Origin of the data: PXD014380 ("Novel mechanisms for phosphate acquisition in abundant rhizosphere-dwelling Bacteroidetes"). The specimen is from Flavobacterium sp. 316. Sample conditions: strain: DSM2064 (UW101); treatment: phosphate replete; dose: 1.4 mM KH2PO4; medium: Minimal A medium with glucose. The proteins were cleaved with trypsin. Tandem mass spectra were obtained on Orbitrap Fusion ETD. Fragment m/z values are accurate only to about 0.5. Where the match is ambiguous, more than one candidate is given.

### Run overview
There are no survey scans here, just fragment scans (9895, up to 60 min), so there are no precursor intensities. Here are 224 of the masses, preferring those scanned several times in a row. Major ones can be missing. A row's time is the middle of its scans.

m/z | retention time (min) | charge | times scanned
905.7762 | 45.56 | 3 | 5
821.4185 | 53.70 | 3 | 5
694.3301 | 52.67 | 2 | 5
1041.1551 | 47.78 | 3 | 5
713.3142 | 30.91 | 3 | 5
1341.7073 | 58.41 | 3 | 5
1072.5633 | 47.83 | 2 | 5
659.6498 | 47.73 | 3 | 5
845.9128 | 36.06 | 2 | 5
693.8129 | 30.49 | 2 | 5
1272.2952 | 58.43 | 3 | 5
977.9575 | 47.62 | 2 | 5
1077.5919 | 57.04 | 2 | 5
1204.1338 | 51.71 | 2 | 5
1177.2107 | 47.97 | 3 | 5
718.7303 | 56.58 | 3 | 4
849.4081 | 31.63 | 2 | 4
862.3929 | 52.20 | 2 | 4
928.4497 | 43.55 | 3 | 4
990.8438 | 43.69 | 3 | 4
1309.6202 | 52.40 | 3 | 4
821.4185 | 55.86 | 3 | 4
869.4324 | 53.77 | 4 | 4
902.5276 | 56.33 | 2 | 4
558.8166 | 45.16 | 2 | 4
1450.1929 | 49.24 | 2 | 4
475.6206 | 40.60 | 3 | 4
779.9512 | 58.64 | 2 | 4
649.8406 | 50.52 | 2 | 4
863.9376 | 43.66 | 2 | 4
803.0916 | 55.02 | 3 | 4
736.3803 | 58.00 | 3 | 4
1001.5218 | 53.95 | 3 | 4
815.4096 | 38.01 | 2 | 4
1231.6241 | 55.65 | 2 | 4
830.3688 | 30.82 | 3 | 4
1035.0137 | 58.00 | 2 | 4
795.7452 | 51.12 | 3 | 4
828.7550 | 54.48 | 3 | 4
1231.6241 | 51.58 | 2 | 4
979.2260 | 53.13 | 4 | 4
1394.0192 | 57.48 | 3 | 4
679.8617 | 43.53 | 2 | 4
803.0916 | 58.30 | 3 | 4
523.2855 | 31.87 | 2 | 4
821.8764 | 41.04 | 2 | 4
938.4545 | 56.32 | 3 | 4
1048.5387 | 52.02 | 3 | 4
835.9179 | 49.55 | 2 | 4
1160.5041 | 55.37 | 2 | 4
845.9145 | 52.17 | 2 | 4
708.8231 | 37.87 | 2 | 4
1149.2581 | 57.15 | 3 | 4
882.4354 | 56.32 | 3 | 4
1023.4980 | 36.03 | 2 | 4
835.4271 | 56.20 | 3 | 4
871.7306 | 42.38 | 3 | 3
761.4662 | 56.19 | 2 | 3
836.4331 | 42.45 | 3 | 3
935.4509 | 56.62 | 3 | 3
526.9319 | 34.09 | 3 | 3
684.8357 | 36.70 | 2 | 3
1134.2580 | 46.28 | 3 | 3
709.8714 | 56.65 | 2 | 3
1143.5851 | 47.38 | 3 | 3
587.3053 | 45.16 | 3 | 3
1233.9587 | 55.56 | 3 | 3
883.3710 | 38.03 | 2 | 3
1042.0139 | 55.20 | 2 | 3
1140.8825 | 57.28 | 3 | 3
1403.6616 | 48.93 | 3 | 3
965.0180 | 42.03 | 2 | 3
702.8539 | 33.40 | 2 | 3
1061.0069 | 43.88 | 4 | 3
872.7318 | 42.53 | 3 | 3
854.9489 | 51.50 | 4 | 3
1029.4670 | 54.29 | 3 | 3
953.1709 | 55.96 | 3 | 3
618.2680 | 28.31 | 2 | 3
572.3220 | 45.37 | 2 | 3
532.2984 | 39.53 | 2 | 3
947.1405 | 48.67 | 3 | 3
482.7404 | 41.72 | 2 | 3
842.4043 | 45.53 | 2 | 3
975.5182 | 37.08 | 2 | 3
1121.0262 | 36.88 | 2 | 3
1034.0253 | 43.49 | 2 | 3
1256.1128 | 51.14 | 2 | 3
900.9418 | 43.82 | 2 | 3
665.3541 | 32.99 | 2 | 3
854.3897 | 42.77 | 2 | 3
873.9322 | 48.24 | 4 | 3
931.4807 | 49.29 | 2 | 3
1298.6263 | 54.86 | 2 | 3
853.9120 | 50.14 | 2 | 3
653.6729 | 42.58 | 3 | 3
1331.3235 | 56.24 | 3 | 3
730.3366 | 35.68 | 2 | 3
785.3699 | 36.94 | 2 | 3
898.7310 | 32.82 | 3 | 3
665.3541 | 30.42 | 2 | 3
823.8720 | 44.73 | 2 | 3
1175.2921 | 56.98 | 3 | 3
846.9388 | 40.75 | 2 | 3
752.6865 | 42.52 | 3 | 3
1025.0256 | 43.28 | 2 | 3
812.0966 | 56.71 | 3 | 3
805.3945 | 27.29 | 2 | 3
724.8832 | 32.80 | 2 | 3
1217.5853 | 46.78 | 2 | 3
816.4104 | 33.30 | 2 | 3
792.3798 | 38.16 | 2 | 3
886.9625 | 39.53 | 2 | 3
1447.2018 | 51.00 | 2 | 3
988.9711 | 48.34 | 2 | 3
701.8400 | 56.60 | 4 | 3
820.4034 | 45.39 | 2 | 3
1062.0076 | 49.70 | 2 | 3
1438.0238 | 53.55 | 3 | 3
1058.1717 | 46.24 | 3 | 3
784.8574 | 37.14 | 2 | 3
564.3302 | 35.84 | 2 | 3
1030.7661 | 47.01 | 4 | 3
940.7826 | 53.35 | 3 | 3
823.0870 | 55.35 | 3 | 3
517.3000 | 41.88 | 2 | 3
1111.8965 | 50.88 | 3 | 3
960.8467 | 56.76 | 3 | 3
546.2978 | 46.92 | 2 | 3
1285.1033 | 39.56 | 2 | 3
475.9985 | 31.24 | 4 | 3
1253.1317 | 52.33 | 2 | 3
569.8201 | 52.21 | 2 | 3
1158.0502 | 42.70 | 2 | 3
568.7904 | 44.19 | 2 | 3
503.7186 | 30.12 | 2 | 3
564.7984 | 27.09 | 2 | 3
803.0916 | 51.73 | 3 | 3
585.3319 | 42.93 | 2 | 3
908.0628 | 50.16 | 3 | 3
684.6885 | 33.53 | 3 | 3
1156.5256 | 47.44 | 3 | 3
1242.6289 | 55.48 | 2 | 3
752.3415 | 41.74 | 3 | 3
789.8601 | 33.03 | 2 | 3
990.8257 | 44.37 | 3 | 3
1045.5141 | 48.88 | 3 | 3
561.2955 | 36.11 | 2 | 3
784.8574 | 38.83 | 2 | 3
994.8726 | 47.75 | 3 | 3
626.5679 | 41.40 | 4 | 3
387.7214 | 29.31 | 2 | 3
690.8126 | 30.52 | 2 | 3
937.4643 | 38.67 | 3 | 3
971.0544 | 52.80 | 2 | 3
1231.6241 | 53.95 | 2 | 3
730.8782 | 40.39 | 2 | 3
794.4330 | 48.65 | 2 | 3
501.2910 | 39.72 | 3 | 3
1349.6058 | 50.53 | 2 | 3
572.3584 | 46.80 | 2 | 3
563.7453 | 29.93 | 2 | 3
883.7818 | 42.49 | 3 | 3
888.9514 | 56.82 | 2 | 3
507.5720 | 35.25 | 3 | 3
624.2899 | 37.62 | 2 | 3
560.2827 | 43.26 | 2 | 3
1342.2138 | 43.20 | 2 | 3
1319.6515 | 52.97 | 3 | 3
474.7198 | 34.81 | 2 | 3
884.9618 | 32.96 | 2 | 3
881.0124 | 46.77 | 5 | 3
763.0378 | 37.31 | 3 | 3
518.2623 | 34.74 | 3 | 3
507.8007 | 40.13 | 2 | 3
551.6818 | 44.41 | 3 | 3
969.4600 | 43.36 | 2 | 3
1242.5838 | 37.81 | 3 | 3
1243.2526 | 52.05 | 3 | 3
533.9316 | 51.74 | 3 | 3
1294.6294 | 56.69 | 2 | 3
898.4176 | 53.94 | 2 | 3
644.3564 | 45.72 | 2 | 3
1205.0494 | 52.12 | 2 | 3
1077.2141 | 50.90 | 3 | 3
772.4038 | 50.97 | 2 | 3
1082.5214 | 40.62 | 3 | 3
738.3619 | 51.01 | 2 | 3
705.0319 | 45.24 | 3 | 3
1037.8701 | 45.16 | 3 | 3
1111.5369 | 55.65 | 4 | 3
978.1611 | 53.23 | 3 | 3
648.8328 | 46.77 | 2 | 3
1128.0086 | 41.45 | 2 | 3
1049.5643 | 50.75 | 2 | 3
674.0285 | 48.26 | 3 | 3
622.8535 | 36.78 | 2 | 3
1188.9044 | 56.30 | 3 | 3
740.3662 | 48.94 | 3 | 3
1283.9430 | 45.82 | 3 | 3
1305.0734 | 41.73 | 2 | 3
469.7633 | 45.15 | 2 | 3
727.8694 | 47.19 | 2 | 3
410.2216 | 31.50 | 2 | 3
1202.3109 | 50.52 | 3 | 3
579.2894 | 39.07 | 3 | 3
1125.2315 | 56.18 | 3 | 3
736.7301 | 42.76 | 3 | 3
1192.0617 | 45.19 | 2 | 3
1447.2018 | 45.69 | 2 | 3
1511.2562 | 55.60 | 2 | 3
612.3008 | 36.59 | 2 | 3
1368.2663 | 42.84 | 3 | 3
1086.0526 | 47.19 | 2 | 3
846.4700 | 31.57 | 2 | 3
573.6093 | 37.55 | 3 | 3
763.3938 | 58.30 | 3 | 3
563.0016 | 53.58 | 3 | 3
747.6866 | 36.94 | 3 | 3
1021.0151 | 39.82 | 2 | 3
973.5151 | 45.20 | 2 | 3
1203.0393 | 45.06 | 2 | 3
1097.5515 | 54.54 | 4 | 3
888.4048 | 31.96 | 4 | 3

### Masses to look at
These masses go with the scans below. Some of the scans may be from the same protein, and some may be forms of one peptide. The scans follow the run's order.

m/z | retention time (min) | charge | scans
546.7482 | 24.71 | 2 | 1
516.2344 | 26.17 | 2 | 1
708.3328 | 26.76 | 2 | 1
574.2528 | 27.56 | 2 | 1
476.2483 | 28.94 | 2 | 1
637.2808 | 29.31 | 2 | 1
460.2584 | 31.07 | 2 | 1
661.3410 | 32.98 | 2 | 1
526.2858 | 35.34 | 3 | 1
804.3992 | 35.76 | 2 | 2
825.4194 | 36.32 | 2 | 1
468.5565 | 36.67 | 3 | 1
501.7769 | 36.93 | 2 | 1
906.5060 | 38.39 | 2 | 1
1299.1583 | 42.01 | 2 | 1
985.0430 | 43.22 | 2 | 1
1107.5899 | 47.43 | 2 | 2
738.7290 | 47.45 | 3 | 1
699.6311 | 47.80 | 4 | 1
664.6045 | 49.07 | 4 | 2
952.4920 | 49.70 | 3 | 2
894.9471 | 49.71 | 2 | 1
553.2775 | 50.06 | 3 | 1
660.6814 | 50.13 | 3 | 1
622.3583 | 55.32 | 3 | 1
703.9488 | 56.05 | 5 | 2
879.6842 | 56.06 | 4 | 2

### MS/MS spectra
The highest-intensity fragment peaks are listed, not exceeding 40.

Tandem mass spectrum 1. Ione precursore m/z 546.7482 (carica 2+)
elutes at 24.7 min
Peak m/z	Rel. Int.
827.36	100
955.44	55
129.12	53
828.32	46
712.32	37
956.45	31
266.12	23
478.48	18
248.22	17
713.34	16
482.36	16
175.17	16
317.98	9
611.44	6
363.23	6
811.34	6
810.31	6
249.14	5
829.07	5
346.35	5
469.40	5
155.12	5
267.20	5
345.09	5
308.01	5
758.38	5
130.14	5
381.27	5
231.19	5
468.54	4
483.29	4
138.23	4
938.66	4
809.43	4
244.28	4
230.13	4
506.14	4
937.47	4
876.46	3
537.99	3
Putative peptide: HKDTEFC[Carbamidomethyl]R
ID confidence: 0.99
Runners-up: none close
Protein: BadF-type ATPase (BB050_03001, A0A1G5HCK7, Flavobacterium anhuiense)
Fragment assignments: 175.17 y1, 248.22 b2-H2O, 266.12 b2, 317.98 y2-NH3, 363.23 b3-H2O, 381.27 b3, 478.48 y7++, 482.36 y3 or b4, 537.99 precursor-H2O++, 712.32 y5, 713.34 y5 M+1, 758.38 b6, 809.43 y6-H2O, 810.31 y6-NH3, 827.36 y6, 828.32 y6 M+1, 937.47 y7-H2O, 955.44 y7, 956.45 y7 M+1

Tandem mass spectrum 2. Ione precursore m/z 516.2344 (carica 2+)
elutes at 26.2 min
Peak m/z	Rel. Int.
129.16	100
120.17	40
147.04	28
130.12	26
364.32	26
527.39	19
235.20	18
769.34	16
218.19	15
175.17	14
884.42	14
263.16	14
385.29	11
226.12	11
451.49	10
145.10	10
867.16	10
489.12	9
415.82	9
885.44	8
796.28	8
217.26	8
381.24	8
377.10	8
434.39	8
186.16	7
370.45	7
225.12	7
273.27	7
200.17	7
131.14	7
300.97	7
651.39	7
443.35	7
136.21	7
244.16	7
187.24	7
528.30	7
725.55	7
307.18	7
Putative peptide: FDNKYGC[Carbamidomethyl]K
ID confidence: 0.99
Runners-up: none close
Protein: Adenosylhomocysteinase (ahcY, A0ABY0L747, Flavobacterium anhuiense)
Fragment assignments: 129.16 y1-H2O, 136.21 immonium Y, 147.04 y1, 235.20 a2, 263.16 b2, 307.18 y2, 364.32 y3, 377.10 b3, 385.29 y6++, 527.39 y4, 528.30 y4 M+1, 651.39 b5-NH3, 725.55 b6, 769.34 y6, 884.42 y7

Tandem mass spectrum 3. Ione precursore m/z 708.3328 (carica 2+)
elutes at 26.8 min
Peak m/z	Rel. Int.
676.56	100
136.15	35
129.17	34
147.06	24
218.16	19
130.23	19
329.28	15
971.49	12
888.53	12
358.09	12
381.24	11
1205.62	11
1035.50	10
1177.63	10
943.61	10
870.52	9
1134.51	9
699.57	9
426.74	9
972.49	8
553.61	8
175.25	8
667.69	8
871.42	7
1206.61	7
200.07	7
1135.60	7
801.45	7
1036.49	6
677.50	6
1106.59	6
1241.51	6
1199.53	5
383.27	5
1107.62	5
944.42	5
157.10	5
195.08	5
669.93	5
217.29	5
Putative peptide: RGDIGNTSSM[Oxidation]YAK
ID confidence: 0.99
Runners-up: none close
Protein: Orotidine 5'-phosphate decarboxylase (pyrF, A0AAC9GGG7, Flavobacterium anhuiense)
Fragment assignments: 129.17 a1, 136.15 immonium Y, 147.06 y1, 200.07 y2-H2O, 218.16 y2, 329.28 b3, 358.09 b7++, 381.24 y3, 699.57 precursor-H2O++, 801.45 b8, 870.52 b9-H2O, 888.53 b9, 1035.50 b10, 1036.49 b10 M+1

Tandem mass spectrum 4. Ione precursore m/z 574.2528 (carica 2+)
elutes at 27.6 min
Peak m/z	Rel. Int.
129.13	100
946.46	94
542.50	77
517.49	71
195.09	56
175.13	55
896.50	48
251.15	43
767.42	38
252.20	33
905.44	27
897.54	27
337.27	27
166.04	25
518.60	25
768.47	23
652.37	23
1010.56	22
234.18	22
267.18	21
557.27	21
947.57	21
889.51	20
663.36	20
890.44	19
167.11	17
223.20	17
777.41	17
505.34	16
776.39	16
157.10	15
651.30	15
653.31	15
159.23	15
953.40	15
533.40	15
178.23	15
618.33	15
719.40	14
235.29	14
Putative peptide: HGGITNM[Oxidation]MDR
ID confidence: 0.55
Runners-up: HGGITNMM[Oxidation]DR, 0.35
These differ only in where the modification sits.
Protein: Ketol-acid reductoisomerase (NADP(+)) (ilvC, A0A444VYI4, Flavobacterium anhuiense)
Fragment assignments under the best match: 157.10 y1-H2O, 175.13 y1, 195.09 b2, 234.18 b3-H2O, 337.27 a4, 896.50 y7, 897.54 y7 M+1, 953.40 y8, 1010.56 y9

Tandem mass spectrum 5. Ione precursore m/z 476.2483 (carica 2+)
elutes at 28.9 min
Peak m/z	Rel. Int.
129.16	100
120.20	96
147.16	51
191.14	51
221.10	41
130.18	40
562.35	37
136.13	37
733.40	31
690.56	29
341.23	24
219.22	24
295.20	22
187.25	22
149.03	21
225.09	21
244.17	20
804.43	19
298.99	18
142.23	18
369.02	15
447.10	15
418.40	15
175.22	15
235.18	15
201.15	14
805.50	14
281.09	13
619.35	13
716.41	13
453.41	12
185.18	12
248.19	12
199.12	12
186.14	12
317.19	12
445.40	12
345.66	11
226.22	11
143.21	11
Putative peptide: FANNSTGIK
ID confidence: 0.99
Runners-up: none close
Protein: Uronate isomerase (uxaC, A0AAC9D403, Flavobacterium anhuiense)
Fragment assignments: 129.16 y1-H2O, 147.16 y1, 191.14 a2, 201.15 b2-H2O, 219.22 b2, 317.19 y3, 418.40 y4, 447.10 b4, 619.35 y6, 716.41 y7-NH3, 733.40 y7, 804.43 y8

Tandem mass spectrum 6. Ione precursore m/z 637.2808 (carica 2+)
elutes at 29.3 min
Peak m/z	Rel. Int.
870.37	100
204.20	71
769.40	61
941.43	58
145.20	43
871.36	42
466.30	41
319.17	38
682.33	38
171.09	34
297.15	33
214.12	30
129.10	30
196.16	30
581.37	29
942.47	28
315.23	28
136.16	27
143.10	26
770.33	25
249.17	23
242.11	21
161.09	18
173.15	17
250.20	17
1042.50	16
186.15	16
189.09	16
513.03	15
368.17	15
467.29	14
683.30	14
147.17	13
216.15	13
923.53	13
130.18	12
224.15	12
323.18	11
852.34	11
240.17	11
Putative peptide: GSTTGTSTDFDGK
ID confidence: 0.99
Runners-up: none close
Protein: a variant or close relative of Ferric enterobactin receptor (pfeA_3, A0AAC9CZC4, Flavobacterium anhuiense)
Fragment assignments: 129.10 y1-H2O, 145.20 b2, 147.17 y1, 186.15 y2-H2O, 204.20 y2, 319.17 y3, 466.30 y4, 467.29 y4 M+1, 581.37 y5, 682.33 y6, 683.30 y6 M+1, 769.40 y7, 770.33 y7 M+1, 852.34 y8-H2O, 870.37 y8, 871.36 y8 M+1, 1042.50 a11

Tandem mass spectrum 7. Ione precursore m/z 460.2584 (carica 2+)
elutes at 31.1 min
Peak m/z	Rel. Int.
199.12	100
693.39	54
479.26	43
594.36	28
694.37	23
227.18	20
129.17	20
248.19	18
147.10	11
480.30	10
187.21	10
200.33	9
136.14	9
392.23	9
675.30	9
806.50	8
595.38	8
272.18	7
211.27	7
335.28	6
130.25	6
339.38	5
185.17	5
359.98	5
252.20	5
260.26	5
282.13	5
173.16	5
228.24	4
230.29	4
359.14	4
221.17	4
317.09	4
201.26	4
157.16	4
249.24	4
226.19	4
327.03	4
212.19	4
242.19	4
Putative peptide: LIVDSGSTK
ID confidence: 0.99
Runners-up: none close
Protein: BadF-type ATPase (BB050_03001, A0A1G5HCK7, Flavobacterium anhuiense)
Fragment assignments: 129.17 y1-H2O, 147.10 y1, 199.12 a2, 227.18 b2, 248.19 y2, 335.28 y3, 392.23 y4, 479.26 y5, 480.30 y5 M+1, 594.36 y6, 595.38 y6 M+1, 675.30 y7-H2O, 693.39 y7, 694.37 y7 M+1, 806.50 y8

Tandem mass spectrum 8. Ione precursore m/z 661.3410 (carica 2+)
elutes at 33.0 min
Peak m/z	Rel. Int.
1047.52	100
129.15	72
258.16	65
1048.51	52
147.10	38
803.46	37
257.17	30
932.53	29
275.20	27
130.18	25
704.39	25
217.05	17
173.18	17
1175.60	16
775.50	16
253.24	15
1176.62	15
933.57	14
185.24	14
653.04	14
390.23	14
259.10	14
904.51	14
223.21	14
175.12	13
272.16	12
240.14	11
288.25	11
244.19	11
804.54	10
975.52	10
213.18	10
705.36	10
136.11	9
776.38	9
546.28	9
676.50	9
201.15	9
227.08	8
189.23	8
Putative peptide: LRFESAVEDQK
ID confidence: 0.99
Runners-up: none close
Protein: Putative periplasmic protein (DUF2271) (NU08_2074, A0A444VZ46, Flavobacterium anhuiense)
Fragment assignments: 129.15 y1-H2O, 147.10 y1, 253.24 b2-NH3, 257.17 y2-H2O, 258.16 y2-NH3, 275.20 y2, 390.23 y3, 546.28 b4, 704.39 b6, 705.36 b6 M+1, 775.50 a7, 776.38 y7, 803.46 b7, 804.54 b7 M+1, 904.51 a8, 932.53 b8, 933.57 b8 M+1, 1047.52 b9, 1048.51 b9 M+1, 1175.60 b10, 1176.62 b10 M+1

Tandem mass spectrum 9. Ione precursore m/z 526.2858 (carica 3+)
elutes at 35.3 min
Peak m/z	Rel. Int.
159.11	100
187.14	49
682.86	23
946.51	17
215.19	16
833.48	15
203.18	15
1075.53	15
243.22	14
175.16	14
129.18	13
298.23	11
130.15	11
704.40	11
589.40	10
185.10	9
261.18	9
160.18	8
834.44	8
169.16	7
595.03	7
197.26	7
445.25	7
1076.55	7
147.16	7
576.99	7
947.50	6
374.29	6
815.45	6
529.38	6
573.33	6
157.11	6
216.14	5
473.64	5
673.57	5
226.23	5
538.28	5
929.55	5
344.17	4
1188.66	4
Putative peptide: SVTTIEIEN[Deamidated]SKINK
ID confidence: 0.98
Runners-up: none close
Protein: Putative periplasmic protein (DUF2271) (NU08_2074, A0A444VZ46, Flavobacterium anhuiense)
Fragment assignments: 129.18 y1-H2O, 147.16 y1, 159.11 a2, 169.16 b2-H2O, 187.14 b2, 261.18 y2, 374.29 y3, 589.40 y5, 595.03 y10++, 704.40 y6, 815.45 y7-H2O, 833.48 y7, 834.44 y7 M+1, 929.55 y8-NH3, 946.51 y8, 947.50 y8 M+1, 1075.53 b10 or y9, 1188.66 y10

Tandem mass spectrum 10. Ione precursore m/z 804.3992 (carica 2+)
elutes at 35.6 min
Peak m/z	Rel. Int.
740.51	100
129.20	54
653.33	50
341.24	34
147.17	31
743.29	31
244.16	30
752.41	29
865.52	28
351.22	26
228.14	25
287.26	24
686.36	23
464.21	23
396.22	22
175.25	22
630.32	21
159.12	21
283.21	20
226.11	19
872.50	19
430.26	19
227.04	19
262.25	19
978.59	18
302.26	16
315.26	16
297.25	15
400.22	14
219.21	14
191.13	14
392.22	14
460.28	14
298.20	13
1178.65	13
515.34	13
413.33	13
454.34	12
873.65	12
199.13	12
Putative peptide: KDADAEIIVGGNYDK
ID confidence: 0.99
Runners-up: none close
Protein: L-glutamate gamma-semialdehyde dehydrogenase (NU08_1459, A0A444W1L1, Flavobacterium anhuiense)
Fragment assignments: 129.20 y1-H2O, 147.17 y1, 226.11 b2-H2O, 244.16 b2, 262.25 y2, 287.26 a3, 297.25 b3-H2O, 315.26 b3, 413.33 b4-NH3, 430.26 b4, 630.32 b6, 653.33 y6, 740.51 y14++, 743.29 b7, 752.41 y7, 865.52 y8, 978.59 y9, 1178.65 y11

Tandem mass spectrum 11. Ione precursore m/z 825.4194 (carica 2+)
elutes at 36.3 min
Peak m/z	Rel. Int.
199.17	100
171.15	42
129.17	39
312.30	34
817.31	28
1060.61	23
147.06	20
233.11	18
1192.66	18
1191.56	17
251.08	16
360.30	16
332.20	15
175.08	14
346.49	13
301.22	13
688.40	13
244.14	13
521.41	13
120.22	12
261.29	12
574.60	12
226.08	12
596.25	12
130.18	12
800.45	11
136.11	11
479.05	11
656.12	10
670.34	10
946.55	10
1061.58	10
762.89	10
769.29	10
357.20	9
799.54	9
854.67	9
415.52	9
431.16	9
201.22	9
Putative peptide: VVLFMNEENGGKGGAK
ID confidence: 0.99
Runners-up: none close
Protein: Carboxypeptidase Q (NU08_3908, A0A444VUU4, Flavobacterium anhuiense)
Fragment assignments: 120.22 immonium F, 129.17 y1-H2O, 147.06 y1, 171.15 a2, 199.17 b2, 201.22 y2-NH3, 312.30 b3, 332.20 y4, 596.25 y12++, 688.40 y8, 800.45 y9-NH3, 946.55 y10, 1060.61 y11, 1061.58 y11 M+1, 1191.56 y12

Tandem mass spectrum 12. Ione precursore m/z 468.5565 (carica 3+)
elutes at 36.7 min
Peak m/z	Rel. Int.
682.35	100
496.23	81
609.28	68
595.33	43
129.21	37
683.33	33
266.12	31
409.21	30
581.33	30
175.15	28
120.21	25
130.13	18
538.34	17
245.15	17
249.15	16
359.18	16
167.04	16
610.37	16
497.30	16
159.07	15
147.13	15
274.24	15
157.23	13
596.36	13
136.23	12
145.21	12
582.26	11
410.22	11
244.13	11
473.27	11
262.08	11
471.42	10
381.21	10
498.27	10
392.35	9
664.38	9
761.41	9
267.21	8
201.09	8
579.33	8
Putative peptide: HQDDIISGEFSR
ID confidence: 0.99
Runners-up: none close
Protein: Ketol-acid reductoisomerase (NADP(+)) (ilvC, A0A444VYI4, Flavobacterium anhuiense)
Fragment assignments: 120.21 immonium F, 175.15 y1, 244.13 y2-H2O, 245.15 y2-NH3, 262.08 y2, 266.12 b2, 381.21 b3, 409.21 y3, 410.22 y3 M+1, 496.23 b4, 497.30 b4 M+1, 538.34 y4, 581.33 a5, 595.33 y5, 596.36 y5 M+1, 609.28 b5, 610.37 b5 M+1, 664.38 y6-H2O, 682.35 y6, 683.33 y6 M+1

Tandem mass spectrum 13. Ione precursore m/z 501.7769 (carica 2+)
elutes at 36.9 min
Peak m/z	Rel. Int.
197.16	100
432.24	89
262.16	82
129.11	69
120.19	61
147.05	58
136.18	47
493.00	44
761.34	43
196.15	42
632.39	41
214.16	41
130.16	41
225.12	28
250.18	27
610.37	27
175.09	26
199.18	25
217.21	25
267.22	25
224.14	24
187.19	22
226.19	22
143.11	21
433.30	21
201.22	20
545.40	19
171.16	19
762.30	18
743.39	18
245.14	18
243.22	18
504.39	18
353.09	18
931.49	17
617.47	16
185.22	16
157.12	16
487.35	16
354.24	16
Putative peptide: QLESLGLDK
ID confidence: 0.99
Runners-up: none close
Protein: Carboxypeptidase Q (NU08_3908, A0A444VUU4, Flavobacterium anhuiense)
Fragment assignments: 129.11 y1-H2O, 147.05 y1, 214.16 a2, 224.14 b2-H2O, 225.12 b2-NH3, 245.14 y2-NH3, 262.16 y2, 353.09 b3-H2O, 432.24 y4, 433.30 y4 M+1, 493.00 precursor-H2O++, 545.40 y5, 610.37 b6-H2O, 632.39 y6, 743.39 y7-H2O, 761.34 y7, 762.30 y7 M+1

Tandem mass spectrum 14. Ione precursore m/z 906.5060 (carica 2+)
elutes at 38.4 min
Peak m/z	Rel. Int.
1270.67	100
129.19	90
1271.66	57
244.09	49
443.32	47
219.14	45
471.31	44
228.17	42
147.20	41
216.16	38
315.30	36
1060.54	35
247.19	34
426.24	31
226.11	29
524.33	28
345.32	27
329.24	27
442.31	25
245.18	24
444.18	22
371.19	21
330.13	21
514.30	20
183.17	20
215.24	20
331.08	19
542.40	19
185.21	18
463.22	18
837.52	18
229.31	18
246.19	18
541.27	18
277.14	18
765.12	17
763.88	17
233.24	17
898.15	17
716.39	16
Putative peptide: VKTNVPIC[Carbamidomethyl]ALGGSVATPK
ID confidence: 0.99
Runners-up: none close
Protein: Carboxypeptidase Q (NU08_3908, A0A444VUU4, Flavobacterium anhuiense)
Fragment assignments: 129.19 y1-H2O, 147.20 y1, 226.11 y2-H2O, 228.17 b2, 244.09 y2, 329.24 b3, 345.32 y3, 426.24 b4-NH3, 443.32 b4, 514.30 a5, 524.33 b5-H2O, 542.40 b5, 716.39 y8, 1060.54 y11, 1270.67 y13, 1271.66 y13 M+1

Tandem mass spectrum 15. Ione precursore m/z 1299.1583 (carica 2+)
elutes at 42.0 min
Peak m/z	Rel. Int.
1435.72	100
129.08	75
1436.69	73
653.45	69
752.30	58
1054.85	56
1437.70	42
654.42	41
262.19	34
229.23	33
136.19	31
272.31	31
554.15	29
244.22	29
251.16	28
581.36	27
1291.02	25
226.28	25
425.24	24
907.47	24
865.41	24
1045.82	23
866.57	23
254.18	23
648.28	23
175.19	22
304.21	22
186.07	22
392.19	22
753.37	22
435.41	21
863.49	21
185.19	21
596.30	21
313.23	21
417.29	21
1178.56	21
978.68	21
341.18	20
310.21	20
Relative to scan 10, the neutral mass is about 989.52 Da heavier. The peaks in common include scan 10's y2, y6, y7, y8, y9 and y11.
Putative peptide: LASYIDQAKKDADAEIIVGGNYDK
ID confidence: 0.90
Runners-up: none close
Protein: L-glutamate gamma-semialdehyde dehydrogenase (NU08_1459, A0A444W1L1, Flavobacterium anhuiense)
Fragment assignments: 129.08 y1-H2O, 136.19 immonium Y, 185.19 b2, 244.22 a3 or y2-H2O, 254.18 b3-H2O, 262.19 y2, 272.31 b3, 417.29 b4-H2O, 425.24 y3, 435.41 b4, 596.30 y5, 653.45 y6, 752.30 y7, 753.37 y7 M+1, 865.41 y8, 978.68 y9, 1178.56 y11, 1291.02 precursor-NH3++

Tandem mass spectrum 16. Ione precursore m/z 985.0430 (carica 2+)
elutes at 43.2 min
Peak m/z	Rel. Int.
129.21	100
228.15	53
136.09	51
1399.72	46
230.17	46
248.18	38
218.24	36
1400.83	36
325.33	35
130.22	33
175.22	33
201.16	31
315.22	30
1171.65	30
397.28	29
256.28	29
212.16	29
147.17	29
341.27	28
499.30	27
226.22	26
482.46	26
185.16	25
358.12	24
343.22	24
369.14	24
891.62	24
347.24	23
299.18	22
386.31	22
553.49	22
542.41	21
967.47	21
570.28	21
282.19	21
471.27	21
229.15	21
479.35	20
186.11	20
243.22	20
Putative peptide: VKAGTLPMPAININDSVTK
ID confidence: 0.90
Runners-up: none close
Protein: Adenosylhomocysteinase (ahcY, A0ABY0L747, Flavobacterium anhuiense)
Fragment assignments: 129.21 y1-H2O, 147.17 y1, 228.15 b2, 230.17 y2-H2O, 248.18 y2, 282.19 b3-NH3, 299.18 b3, 347.24 y3, 542.41 a6, 553.49 b6-NH3, 570.28 b6, 1171.65 y11, 1399.72 y13, 1400.83 y13 M+1

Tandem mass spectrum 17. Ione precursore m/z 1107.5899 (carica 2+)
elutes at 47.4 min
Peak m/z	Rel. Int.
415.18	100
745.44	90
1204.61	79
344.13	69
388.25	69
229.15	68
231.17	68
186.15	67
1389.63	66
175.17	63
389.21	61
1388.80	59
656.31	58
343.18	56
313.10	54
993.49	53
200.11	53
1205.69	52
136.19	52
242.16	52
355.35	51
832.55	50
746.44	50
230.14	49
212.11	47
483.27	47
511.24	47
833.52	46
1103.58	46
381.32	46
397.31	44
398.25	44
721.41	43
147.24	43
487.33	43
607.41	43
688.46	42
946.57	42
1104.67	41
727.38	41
Putative peptide: ANNDIQAVALTGTLSGSNVGALK
ID confidence: 0.99
Runners-up: none close
Protein: Secretion system C-terminal sorting domain-containing protein (BB050_03140, A0AAC9D255, Flavobacterium anhuiense)
Fragment assignments: 147.24 y1, 186.15 b2, 242.16 y2-H2O, 388.25 y4, 415.18 b4, 487.33 y5, 511.24 b5-NH3, 656.31 b6, 688.46 y7, 727.38 b7, 745.44 y8, 746.44 y8 M+1, 832.55 y9, 993.49 b10-NH3, 1103.58 y12, 1204.61 y13, 1205.69 y13 M+1, 1388.80 y15

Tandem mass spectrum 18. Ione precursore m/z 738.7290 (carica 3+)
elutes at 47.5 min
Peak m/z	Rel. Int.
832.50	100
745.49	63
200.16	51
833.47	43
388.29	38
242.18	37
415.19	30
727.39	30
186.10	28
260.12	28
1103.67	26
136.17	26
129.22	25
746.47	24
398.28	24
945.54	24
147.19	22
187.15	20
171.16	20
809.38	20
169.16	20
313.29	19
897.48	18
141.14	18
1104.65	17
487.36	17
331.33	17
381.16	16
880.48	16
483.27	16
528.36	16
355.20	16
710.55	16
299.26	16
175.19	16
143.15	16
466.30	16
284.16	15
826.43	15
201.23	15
The same neutral mass as scan 17, in a different charge state and at about the same time. The peaks in common include scan 17's b4, b7, y1, y4, y5, y8, y9 and y12.
Putative peptide: ANNDIQAVALTGTLSGSNVGALK
ID confidence: 0.99
Runners-up: none close
Protein: Secretion system C-terminal sorting domain-containing protein (BB050_03140, A0AAC9D255, Flavobacterium anhuiense)
Fragment assignments: 129.22 y1-H2O, 147.19 y1, 169.16 b2-NH3, 186.10 b2, 242.18 y2-H2O, 260.12 y2, 313.29 y3-H2O, 331.33 y3, 388.29 y4, 415.19 b4, 487.36 y5, 528.36 b5, 727.39 b7, 745.49 y8, 746.47 y8 M+1, 809.38 b8-NH3, 826.43 b8, 832.50 y9, 833.47 y9 M+1, 880.48 b9-NH3, 897.48 b9, 945.54 y10, 1103.67 y12, 1104.65 y12 M+1

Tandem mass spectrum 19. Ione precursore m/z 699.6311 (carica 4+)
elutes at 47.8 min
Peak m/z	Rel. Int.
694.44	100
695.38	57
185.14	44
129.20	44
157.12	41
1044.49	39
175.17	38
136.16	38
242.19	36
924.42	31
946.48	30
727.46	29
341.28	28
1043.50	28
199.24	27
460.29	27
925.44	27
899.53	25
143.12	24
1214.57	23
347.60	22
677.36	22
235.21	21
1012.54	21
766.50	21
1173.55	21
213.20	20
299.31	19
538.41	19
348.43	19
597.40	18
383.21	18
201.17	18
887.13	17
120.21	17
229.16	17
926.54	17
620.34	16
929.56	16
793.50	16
Putative peptide: RQLESLGLDKVYLQEVMVPHWVR
ID confidence: 0.99
Runners-up: none close
Protein: Carboxypeptidase Q (NU08_3908, A0A444VUU4, Flavobacterium anhuiense)
Fragment assignments: 129.20 a1, 136.16 immonium Y, 143.12 b2++, 157.12 y1-H2O, 175.17 y1, 299.31 y4++, 460.29 y3, 597.40 y4, 620.34 b11++, 677.36 y5-NH3, 694.44 y5, 695.38 y5 M+1, 727.46 b6, 766.50 b7-H2O, 793.50 y6, 887.13 b15++, 924.42 y7, 1012.54 b9

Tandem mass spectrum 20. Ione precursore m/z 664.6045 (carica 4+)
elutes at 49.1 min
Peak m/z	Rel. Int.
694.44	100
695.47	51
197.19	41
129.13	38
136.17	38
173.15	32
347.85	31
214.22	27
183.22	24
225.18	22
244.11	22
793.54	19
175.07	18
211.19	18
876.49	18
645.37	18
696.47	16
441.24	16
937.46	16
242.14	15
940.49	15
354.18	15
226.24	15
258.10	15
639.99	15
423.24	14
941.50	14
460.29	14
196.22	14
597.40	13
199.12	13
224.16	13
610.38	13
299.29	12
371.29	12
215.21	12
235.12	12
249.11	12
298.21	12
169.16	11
Relative to scan 19, the neutral mass is about 140.11 Da lighter. Recurring here: scan 19's y1, y3, y4, y4++, y5 and y6.
Putative peptide: QLESLGLDKVYLQEVM[Oxidation]VPHWVR
ID confidence: 0.90
Runners-up: none close
Protein: Carboxypeptidase Q (NU08_3908, A0A444VUU4, Flavobacterium anhuiense)
Fragment assignments: 136.17 immonium Y, 175.07 y1, 214.22 a2, 224.16 b2-H2O, 225.18 b2-NH3, 242.14 b2, 299.29 y4++, 347.85 y5++, 354.18 b3-NH3, 371.29 b3, 441.24 b4-NH3, 460.29 y3, 597.40 y4, 610.38 b6-H2O, 694.44 y5, 695.47 y5 M+1, 793.54 y6, 940.49 y7

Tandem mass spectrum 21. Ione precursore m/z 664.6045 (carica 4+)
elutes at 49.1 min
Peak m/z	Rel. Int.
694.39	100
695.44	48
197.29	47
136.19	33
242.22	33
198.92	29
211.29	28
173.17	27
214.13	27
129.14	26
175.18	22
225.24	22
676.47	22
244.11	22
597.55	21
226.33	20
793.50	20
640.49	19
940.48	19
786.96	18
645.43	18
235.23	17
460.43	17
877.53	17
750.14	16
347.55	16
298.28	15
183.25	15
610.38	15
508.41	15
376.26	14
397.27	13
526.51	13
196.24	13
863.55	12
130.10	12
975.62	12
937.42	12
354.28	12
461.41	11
The same precursor as scan 20 and at about the same time. Shared peaks include scan 20's b2, y1, y3, y5, y6 and y7.
Putative peptide: QLESLGLDKVYLQEVM[Oxidation]VPHWVR
ID confidence: 0.90
Runners-up: none close
Protein: Carboxypeptidase Q (NU08_3908, A0A444VUU4, Flavobacterium anhuiense)
Fragment assignments: 136.19 immonium Y, 175.18 y1, 214.13 a2, 225.24 b2-NH3, 242.22 b2, 354.28 b3-NH3, 397.27 y6++, 460.43 y3, 610.38 b6-H2O, 694.39 y5, 695.44 y5 M+1, 786.96 y12++, 793.50 y6, 940.48 y7

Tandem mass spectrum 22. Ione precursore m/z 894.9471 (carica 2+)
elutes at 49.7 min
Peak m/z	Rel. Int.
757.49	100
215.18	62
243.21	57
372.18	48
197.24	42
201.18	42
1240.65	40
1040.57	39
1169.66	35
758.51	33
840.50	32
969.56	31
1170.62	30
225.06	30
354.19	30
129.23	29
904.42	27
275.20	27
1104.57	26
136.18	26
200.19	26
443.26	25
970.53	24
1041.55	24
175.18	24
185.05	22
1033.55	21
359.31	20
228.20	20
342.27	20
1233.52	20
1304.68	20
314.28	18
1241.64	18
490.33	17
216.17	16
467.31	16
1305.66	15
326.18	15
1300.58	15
Putative peptide: EIELAEAEM[Oxidation]PGLMALR
ID confidence: 0.99
Runners-up: none close
Protein: Adenosylhomocysteinase (ahcY, A0ABY0L747, Flavobacterium anhuiense)
Fragment assignments: 175.18 y1, 215.18 a2, 225.06 b2-H2O, 243.21 b2, 342.27 y3-NH3, 354.19 b3-H2O, 359.31 y3, 372.18 b3, 467.31 b4-H2O, 490.33 y4, 757.49 y7, 758.51 y7 M+1, 904.42 y8, 1033.55 y9, 1104.57 y10, 1233.52 y11, 1304.68 y12, 1305.66 y12 M+1

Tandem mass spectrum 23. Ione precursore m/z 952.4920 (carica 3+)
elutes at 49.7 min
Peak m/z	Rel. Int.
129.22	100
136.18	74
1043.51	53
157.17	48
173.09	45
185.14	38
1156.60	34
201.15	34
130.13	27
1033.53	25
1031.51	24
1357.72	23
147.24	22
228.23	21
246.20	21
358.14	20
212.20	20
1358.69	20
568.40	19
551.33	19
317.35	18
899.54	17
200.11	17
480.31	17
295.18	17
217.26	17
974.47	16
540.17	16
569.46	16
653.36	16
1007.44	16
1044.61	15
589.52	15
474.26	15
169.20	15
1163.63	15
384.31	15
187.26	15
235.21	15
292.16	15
Putative peptide: AIIDATHDLTVGYKPNTAFFEAYGIK
ID confidence: 0.90
Runners-up: none close
Protein: Orotidine 5'-phosphate decarboxylase (pyrF, A0AAC9GGG7, Flavobacterium anhuiense)
Fragment assignments: 129.22 y1-H2O, 136.18 immonium Y, 147.24 y1, 157.17 a2, 185.14 b2, 317.35 y3, 480.31 y4, 551.33 y5, 974.47 y8, 1033.53 b10-H2O, 1357.72 y12, 1358.69 y12 M+1

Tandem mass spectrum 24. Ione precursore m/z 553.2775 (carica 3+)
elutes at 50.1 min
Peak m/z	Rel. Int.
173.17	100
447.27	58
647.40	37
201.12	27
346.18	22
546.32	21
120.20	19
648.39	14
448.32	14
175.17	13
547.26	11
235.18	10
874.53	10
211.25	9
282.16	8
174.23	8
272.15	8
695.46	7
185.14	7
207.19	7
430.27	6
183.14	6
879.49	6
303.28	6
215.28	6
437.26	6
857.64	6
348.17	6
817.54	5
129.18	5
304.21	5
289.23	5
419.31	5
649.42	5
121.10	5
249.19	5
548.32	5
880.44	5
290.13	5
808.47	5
Putative peptide: SIFSSDFGGLTVTGNR
ID confidence: 0.99
Runners-up: none close
Protein: CARDB domain-containing protein (NU08_1559, A0A444W037, Flavobacterium anhuiense)
Fragment assignments: 120.20 immonium F, 173.17 a2, 175.17 y1, 183.14 b2-H2O, 201.12 b2, 272.15 y2-NH3, 289.23 y2, 346.18 y3, 348.17 b3, 430.27 y4-NH3, 447.27 y4, 448.32 y4 M+1, 546.32 y5, 647.40 y6, 648.39 y6 M+1, 817.54 y8, 874.53 y9

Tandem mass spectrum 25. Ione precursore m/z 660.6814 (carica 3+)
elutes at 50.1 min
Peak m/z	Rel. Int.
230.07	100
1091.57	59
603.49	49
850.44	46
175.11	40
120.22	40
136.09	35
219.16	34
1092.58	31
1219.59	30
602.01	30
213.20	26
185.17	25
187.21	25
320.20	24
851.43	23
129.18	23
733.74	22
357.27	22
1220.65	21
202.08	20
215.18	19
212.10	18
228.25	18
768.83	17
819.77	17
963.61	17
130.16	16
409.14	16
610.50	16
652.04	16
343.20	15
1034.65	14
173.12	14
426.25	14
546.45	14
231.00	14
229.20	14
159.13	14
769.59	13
Putative peptide: DNLTAFVQGAISQQGFKR
ID confidence: 0.99
Runners-up: none close
Protein: Ferric enterobactin receptor (pfeA_3, A0AAC9CZC4, Flavobacterium anhuiense)
Fragment assignments: 120.22 immonium F, 175.11 y1, 202.08 a2, 212.10 b2-H2O, 230.07 b2, 343.20 b3, 546.45 y10++, 610.50 y11++, 733.74 y13++, 768.83 y14++, 819.77 y15++, 850.44 y7, 851.43 y7 M+1, 963.61 y8, 1034.65 y9, 1091.57 y10, 1092.58 y10 M+1, 1219.59 y11, 1220.65 y11 M+1

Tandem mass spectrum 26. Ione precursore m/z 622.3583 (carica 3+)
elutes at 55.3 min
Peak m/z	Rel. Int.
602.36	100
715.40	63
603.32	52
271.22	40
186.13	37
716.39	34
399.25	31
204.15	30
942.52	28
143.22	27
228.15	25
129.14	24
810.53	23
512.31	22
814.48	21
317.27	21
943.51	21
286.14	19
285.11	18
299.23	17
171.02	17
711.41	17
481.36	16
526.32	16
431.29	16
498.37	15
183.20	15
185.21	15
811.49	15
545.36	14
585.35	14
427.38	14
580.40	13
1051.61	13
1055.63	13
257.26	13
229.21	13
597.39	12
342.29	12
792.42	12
Putative peptide: GAGIGAVAGGVIGGILGNNLGK
ID confidence: 0.99
Runners-up: none close
Protein: Outer membrane protein OmpA (SAMN02927916_3701, A0ABY0M434, Flavobacterium anhuiense)
Fragment assignments: 129.14 b2, 186.13 b3, 204.15 y2, 299.23 b4, 317.27 y3, 399.25 a6, 427.38 b6, 431.29 y4, 498.37 a7, 526.32 b7, 545.36 y5, 585.35 y6-NH3, 597.39 b8, 602.36 y6, 603.32 y6 M+1, 711.41 b10, 715.40 y7, 716.39 y7 M+1, 810.53 b11 or y8-H2O, 942.52 y10, 943.51 y10 M+1, 1055.63 y11

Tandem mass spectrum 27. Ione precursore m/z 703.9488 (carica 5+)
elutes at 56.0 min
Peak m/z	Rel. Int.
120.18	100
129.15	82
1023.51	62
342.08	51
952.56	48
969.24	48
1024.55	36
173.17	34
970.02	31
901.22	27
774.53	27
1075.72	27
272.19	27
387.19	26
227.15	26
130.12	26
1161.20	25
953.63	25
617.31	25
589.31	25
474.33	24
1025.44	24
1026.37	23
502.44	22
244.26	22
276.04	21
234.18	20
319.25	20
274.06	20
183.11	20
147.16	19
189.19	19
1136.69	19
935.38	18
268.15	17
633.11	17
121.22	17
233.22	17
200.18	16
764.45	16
Putative peptide: MGSPEDFGNFITAVIHEGSFDKLASYIDQAKK
ID confidence: 0.99
Runners-up: none close
Protein: L-glutamate gamma-semialdehyde dehydrogenase (NU08_1459, A0A444W1L1, Flavobacterium anhuiense)
Fragment assignments: 120.18 immonium F, 129.15 y1-H2O, 147.16 y1, 189.19 b2, 276.04 b3, 474.33 y4, 502.44 b5, 589.31 y5, 617.31 b6, 633.11 y11++, 764.45 b7, 774.53 y21+++, 935.38 b9, 952.56 y8, 953.63 y8 M+1, 969.24 y17++, 1023.51 y9, 1024.55 y9 M+1, 1136.69 y10, 1161.20 y21++

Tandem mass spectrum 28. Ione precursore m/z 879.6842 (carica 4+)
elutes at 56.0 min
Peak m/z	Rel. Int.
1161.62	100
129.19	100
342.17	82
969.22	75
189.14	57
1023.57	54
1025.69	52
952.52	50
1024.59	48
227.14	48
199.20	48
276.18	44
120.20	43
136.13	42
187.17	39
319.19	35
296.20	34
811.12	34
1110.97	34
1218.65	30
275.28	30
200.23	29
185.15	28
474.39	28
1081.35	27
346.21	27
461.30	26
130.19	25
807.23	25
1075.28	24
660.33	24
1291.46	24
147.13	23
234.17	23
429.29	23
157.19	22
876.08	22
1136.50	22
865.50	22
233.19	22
The same neutral mass as scan 27, at another charge and at about the same time. Recurring here: that scan's b2, b3, y1, y4, y8, y9, y10 and y17++.
Putative peptide: MGSPEDFGNFITAVIHEGSFDKLASYIDQAKK
ID confidence: 0.99
Runners-up: none close
Protein: L-glutamate gamma-semialdehyde dehydrogenase (NU08_1459, A0A444W1L1, Flavobacterium anhuiense)
Fragment assignments: 120.20 immonium F, 129.19 y1-H2O, 136.13 immonium Y, 147.13 y1, 187.17 b4++, 189.14 b2, 275.28 y2, 276.18 b3, 346.21 y3, 474.39 y4, 865.50 y7, 952.52 y8, 969.22 y17++, 1023.57 y9, 1025.69 y18++, 1075.28 y19++, 1081.35 b30+++ or y29+++, 1110.97 y20++, 1136.50 y10, 1291.46 y23++

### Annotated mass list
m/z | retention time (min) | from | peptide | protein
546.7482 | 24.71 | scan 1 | HKDTEFC[Carbamidomethyl]R | BadF-type ATPase (A0A1G5HCK7)
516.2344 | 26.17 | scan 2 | FDNKYGC[Carbamidomethyl]K | ahcY
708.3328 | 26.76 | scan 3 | RGDIGNTSSM[Oxidation]YAK | pyrF
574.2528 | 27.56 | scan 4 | HGGITNM[Oxidation]MDR (site uncertain) | ilvC
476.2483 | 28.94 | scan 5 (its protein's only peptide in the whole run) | FANNSTGIK | uxaC (rests on one peptide)
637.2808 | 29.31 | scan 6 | GSTTGTSTDFDGK | a variant or close relative of Ferric enterobactin receptor (A0AAC9CZC4)
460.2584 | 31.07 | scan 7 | LIVDSGSTK | BadF-type ATPase (A0A1G5HCK7)
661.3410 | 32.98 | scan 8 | LRFESAVEDQK | Putative periplasmic protein (DUF2271) (A0A444VZ46)
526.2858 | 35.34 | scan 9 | SVTTIEIEN[Deamidated]SKINK | Putative periplasmic protein (DUF2271) (A0A444VZ46)
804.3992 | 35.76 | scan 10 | KDADAEIIVGGNYDK | L-glutamate gamma-semialdehyde dehydrogenase (A0A444W1L1)
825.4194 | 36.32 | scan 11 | VVLFMNEENGGKGGAK | Carboxypeptidase Q (A0A444VUU4)
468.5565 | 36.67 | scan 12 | HQDDIISGEFSR | ilvC
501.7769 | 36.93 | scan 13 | QLESLGLDK | Carboxypeptidase Q (A0A444VUU4)
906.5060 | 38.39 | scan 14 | VKTNVPIC[Carbamidomethyl]ALGGSVATPK | Carboxypeptidase Q (A0A444VUU4)
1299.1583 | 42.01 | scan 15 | LASYIDQAKKDADAEIIVGGNYDK | L-glutamate gamma-semialdehyde dehydrogenase (A0A444W1L1)
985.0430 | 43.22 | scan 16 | VKAGTLPMPAININDSVTK | ahcY
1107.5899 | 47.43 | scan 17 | ANNDIQAVALTGTLSGSNVGALK | Secretion system C-terminal sorting domain-containing protein (A0AAC9D255)
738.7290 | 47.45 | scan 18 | ANNDIQAVALTGTLSGSNVGALK | Secretion system C-terminal sorting domain-containing protein (A0AAC9D255)
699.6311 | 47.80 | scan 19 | RQLESLGLDKVYLQEVMVPHWVR | Carboxypeptidase Q (A0A444VUU4)
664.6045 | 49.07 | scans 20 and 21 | QLESLGLDKVYLQEVM[Oxidation]VPHWVR | Carboxypeptidase Q (A0A444VUU4)
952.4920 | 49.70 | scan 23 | AIIDATHDLTVGYKPNTAFFEAYGIK | pyrF
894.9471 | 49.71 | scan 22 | EIELAEAEM[Oxidation]PGLMALR | ahcY
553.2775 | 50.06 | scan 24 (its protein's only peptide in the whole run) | SIFSSDFGGLTVTGNR | CARDB domain-containing protein (A0A444W037) (rests on one peptide)
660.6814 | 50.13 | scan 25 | DNLTAFVQGAISQQGFKR | Ferric enterobactin receptor (A0AAC9CZC4)
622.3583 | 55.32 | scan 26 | GAGIGAVAGGVIGGILGNNLGK | Outer membrane protein OmpA (A0ABY0M434)
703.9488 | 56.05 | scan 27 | MGSPEDFGNFITAVIHEGSFDKLASYIDQAKK | L-glutamate gamma-semialdehyde dehydrogenase (A0A444W1L1)
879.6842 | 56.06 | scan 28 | MGSPEDFGNFITAVIHEGSFDKLASYIDQAKK | L-glutamate gamma-semialdehyde dehydrogenase (A0A444W1L1)

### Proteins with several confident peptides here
- Scans 1 and 7: 2 peptides of BadF-type ATPase (BB050_03001, A0A1G5HCK7, Flavobacterium anhuiense). These scans cover residues 3-11 and 206-213 of its 283 residues.
- Scans 2, 16 and 22: 3 peptides of Adenosylhomocysteinase (ahcY, A0ABY0L747, Flavobacterium anhuiense). These scans cover residues 25-40, 174-192 and 195-202 of its 438 residues.
- Scans 3 and 23: 2 peptides of Orotidine 5'-phosphate decarboxylase (pyrF, A0AAC9GGG7, Flavobacterium anhuiense). These scans cover residues 45-70 and 97-109 of its 275 residues.
- Scans 4 and 12: 2 peptides of Ketol-acid reductoisomerase (NADP(+)) (ilvC, A0A444VYI4, Flavobacterium anhuiense). These scans cover residues 267-276 and 303-314 of its 489 residues.
- Scans 6 and 25: 2 peptides of Ferric enterobactin receptor (pfeA_3, A0AAC9CZC4, Flavobacterium anhuiense) or of its close relatives.
- Scans 8 and 9: 2 peptides of Putative periplasmic protein (DUF2271) (NU08_2074, A0A444VZ46, Flavobacterium anhuiense). These scans cover residues 100-113 and 117-127 of its 160 residues.
- Scans 10, 15, 27 and 28: 3 peptides of L-glutamate gamma-semialdehyde dehydrogenase (NU08_1459, A0A444W1L1, Flavobacterium anhuiense). These scans cover residues 356-401 of its 541 residues.
- Scans 11, 13, 14, 19, 20 and 21: 5 peptides of Carboxypeptidase Q (NU08_3908, A0A444VUU4, Flavobacterium anhuiense). These scans cover residues 70-92, 105-122 and 320-335 of its 463 residues.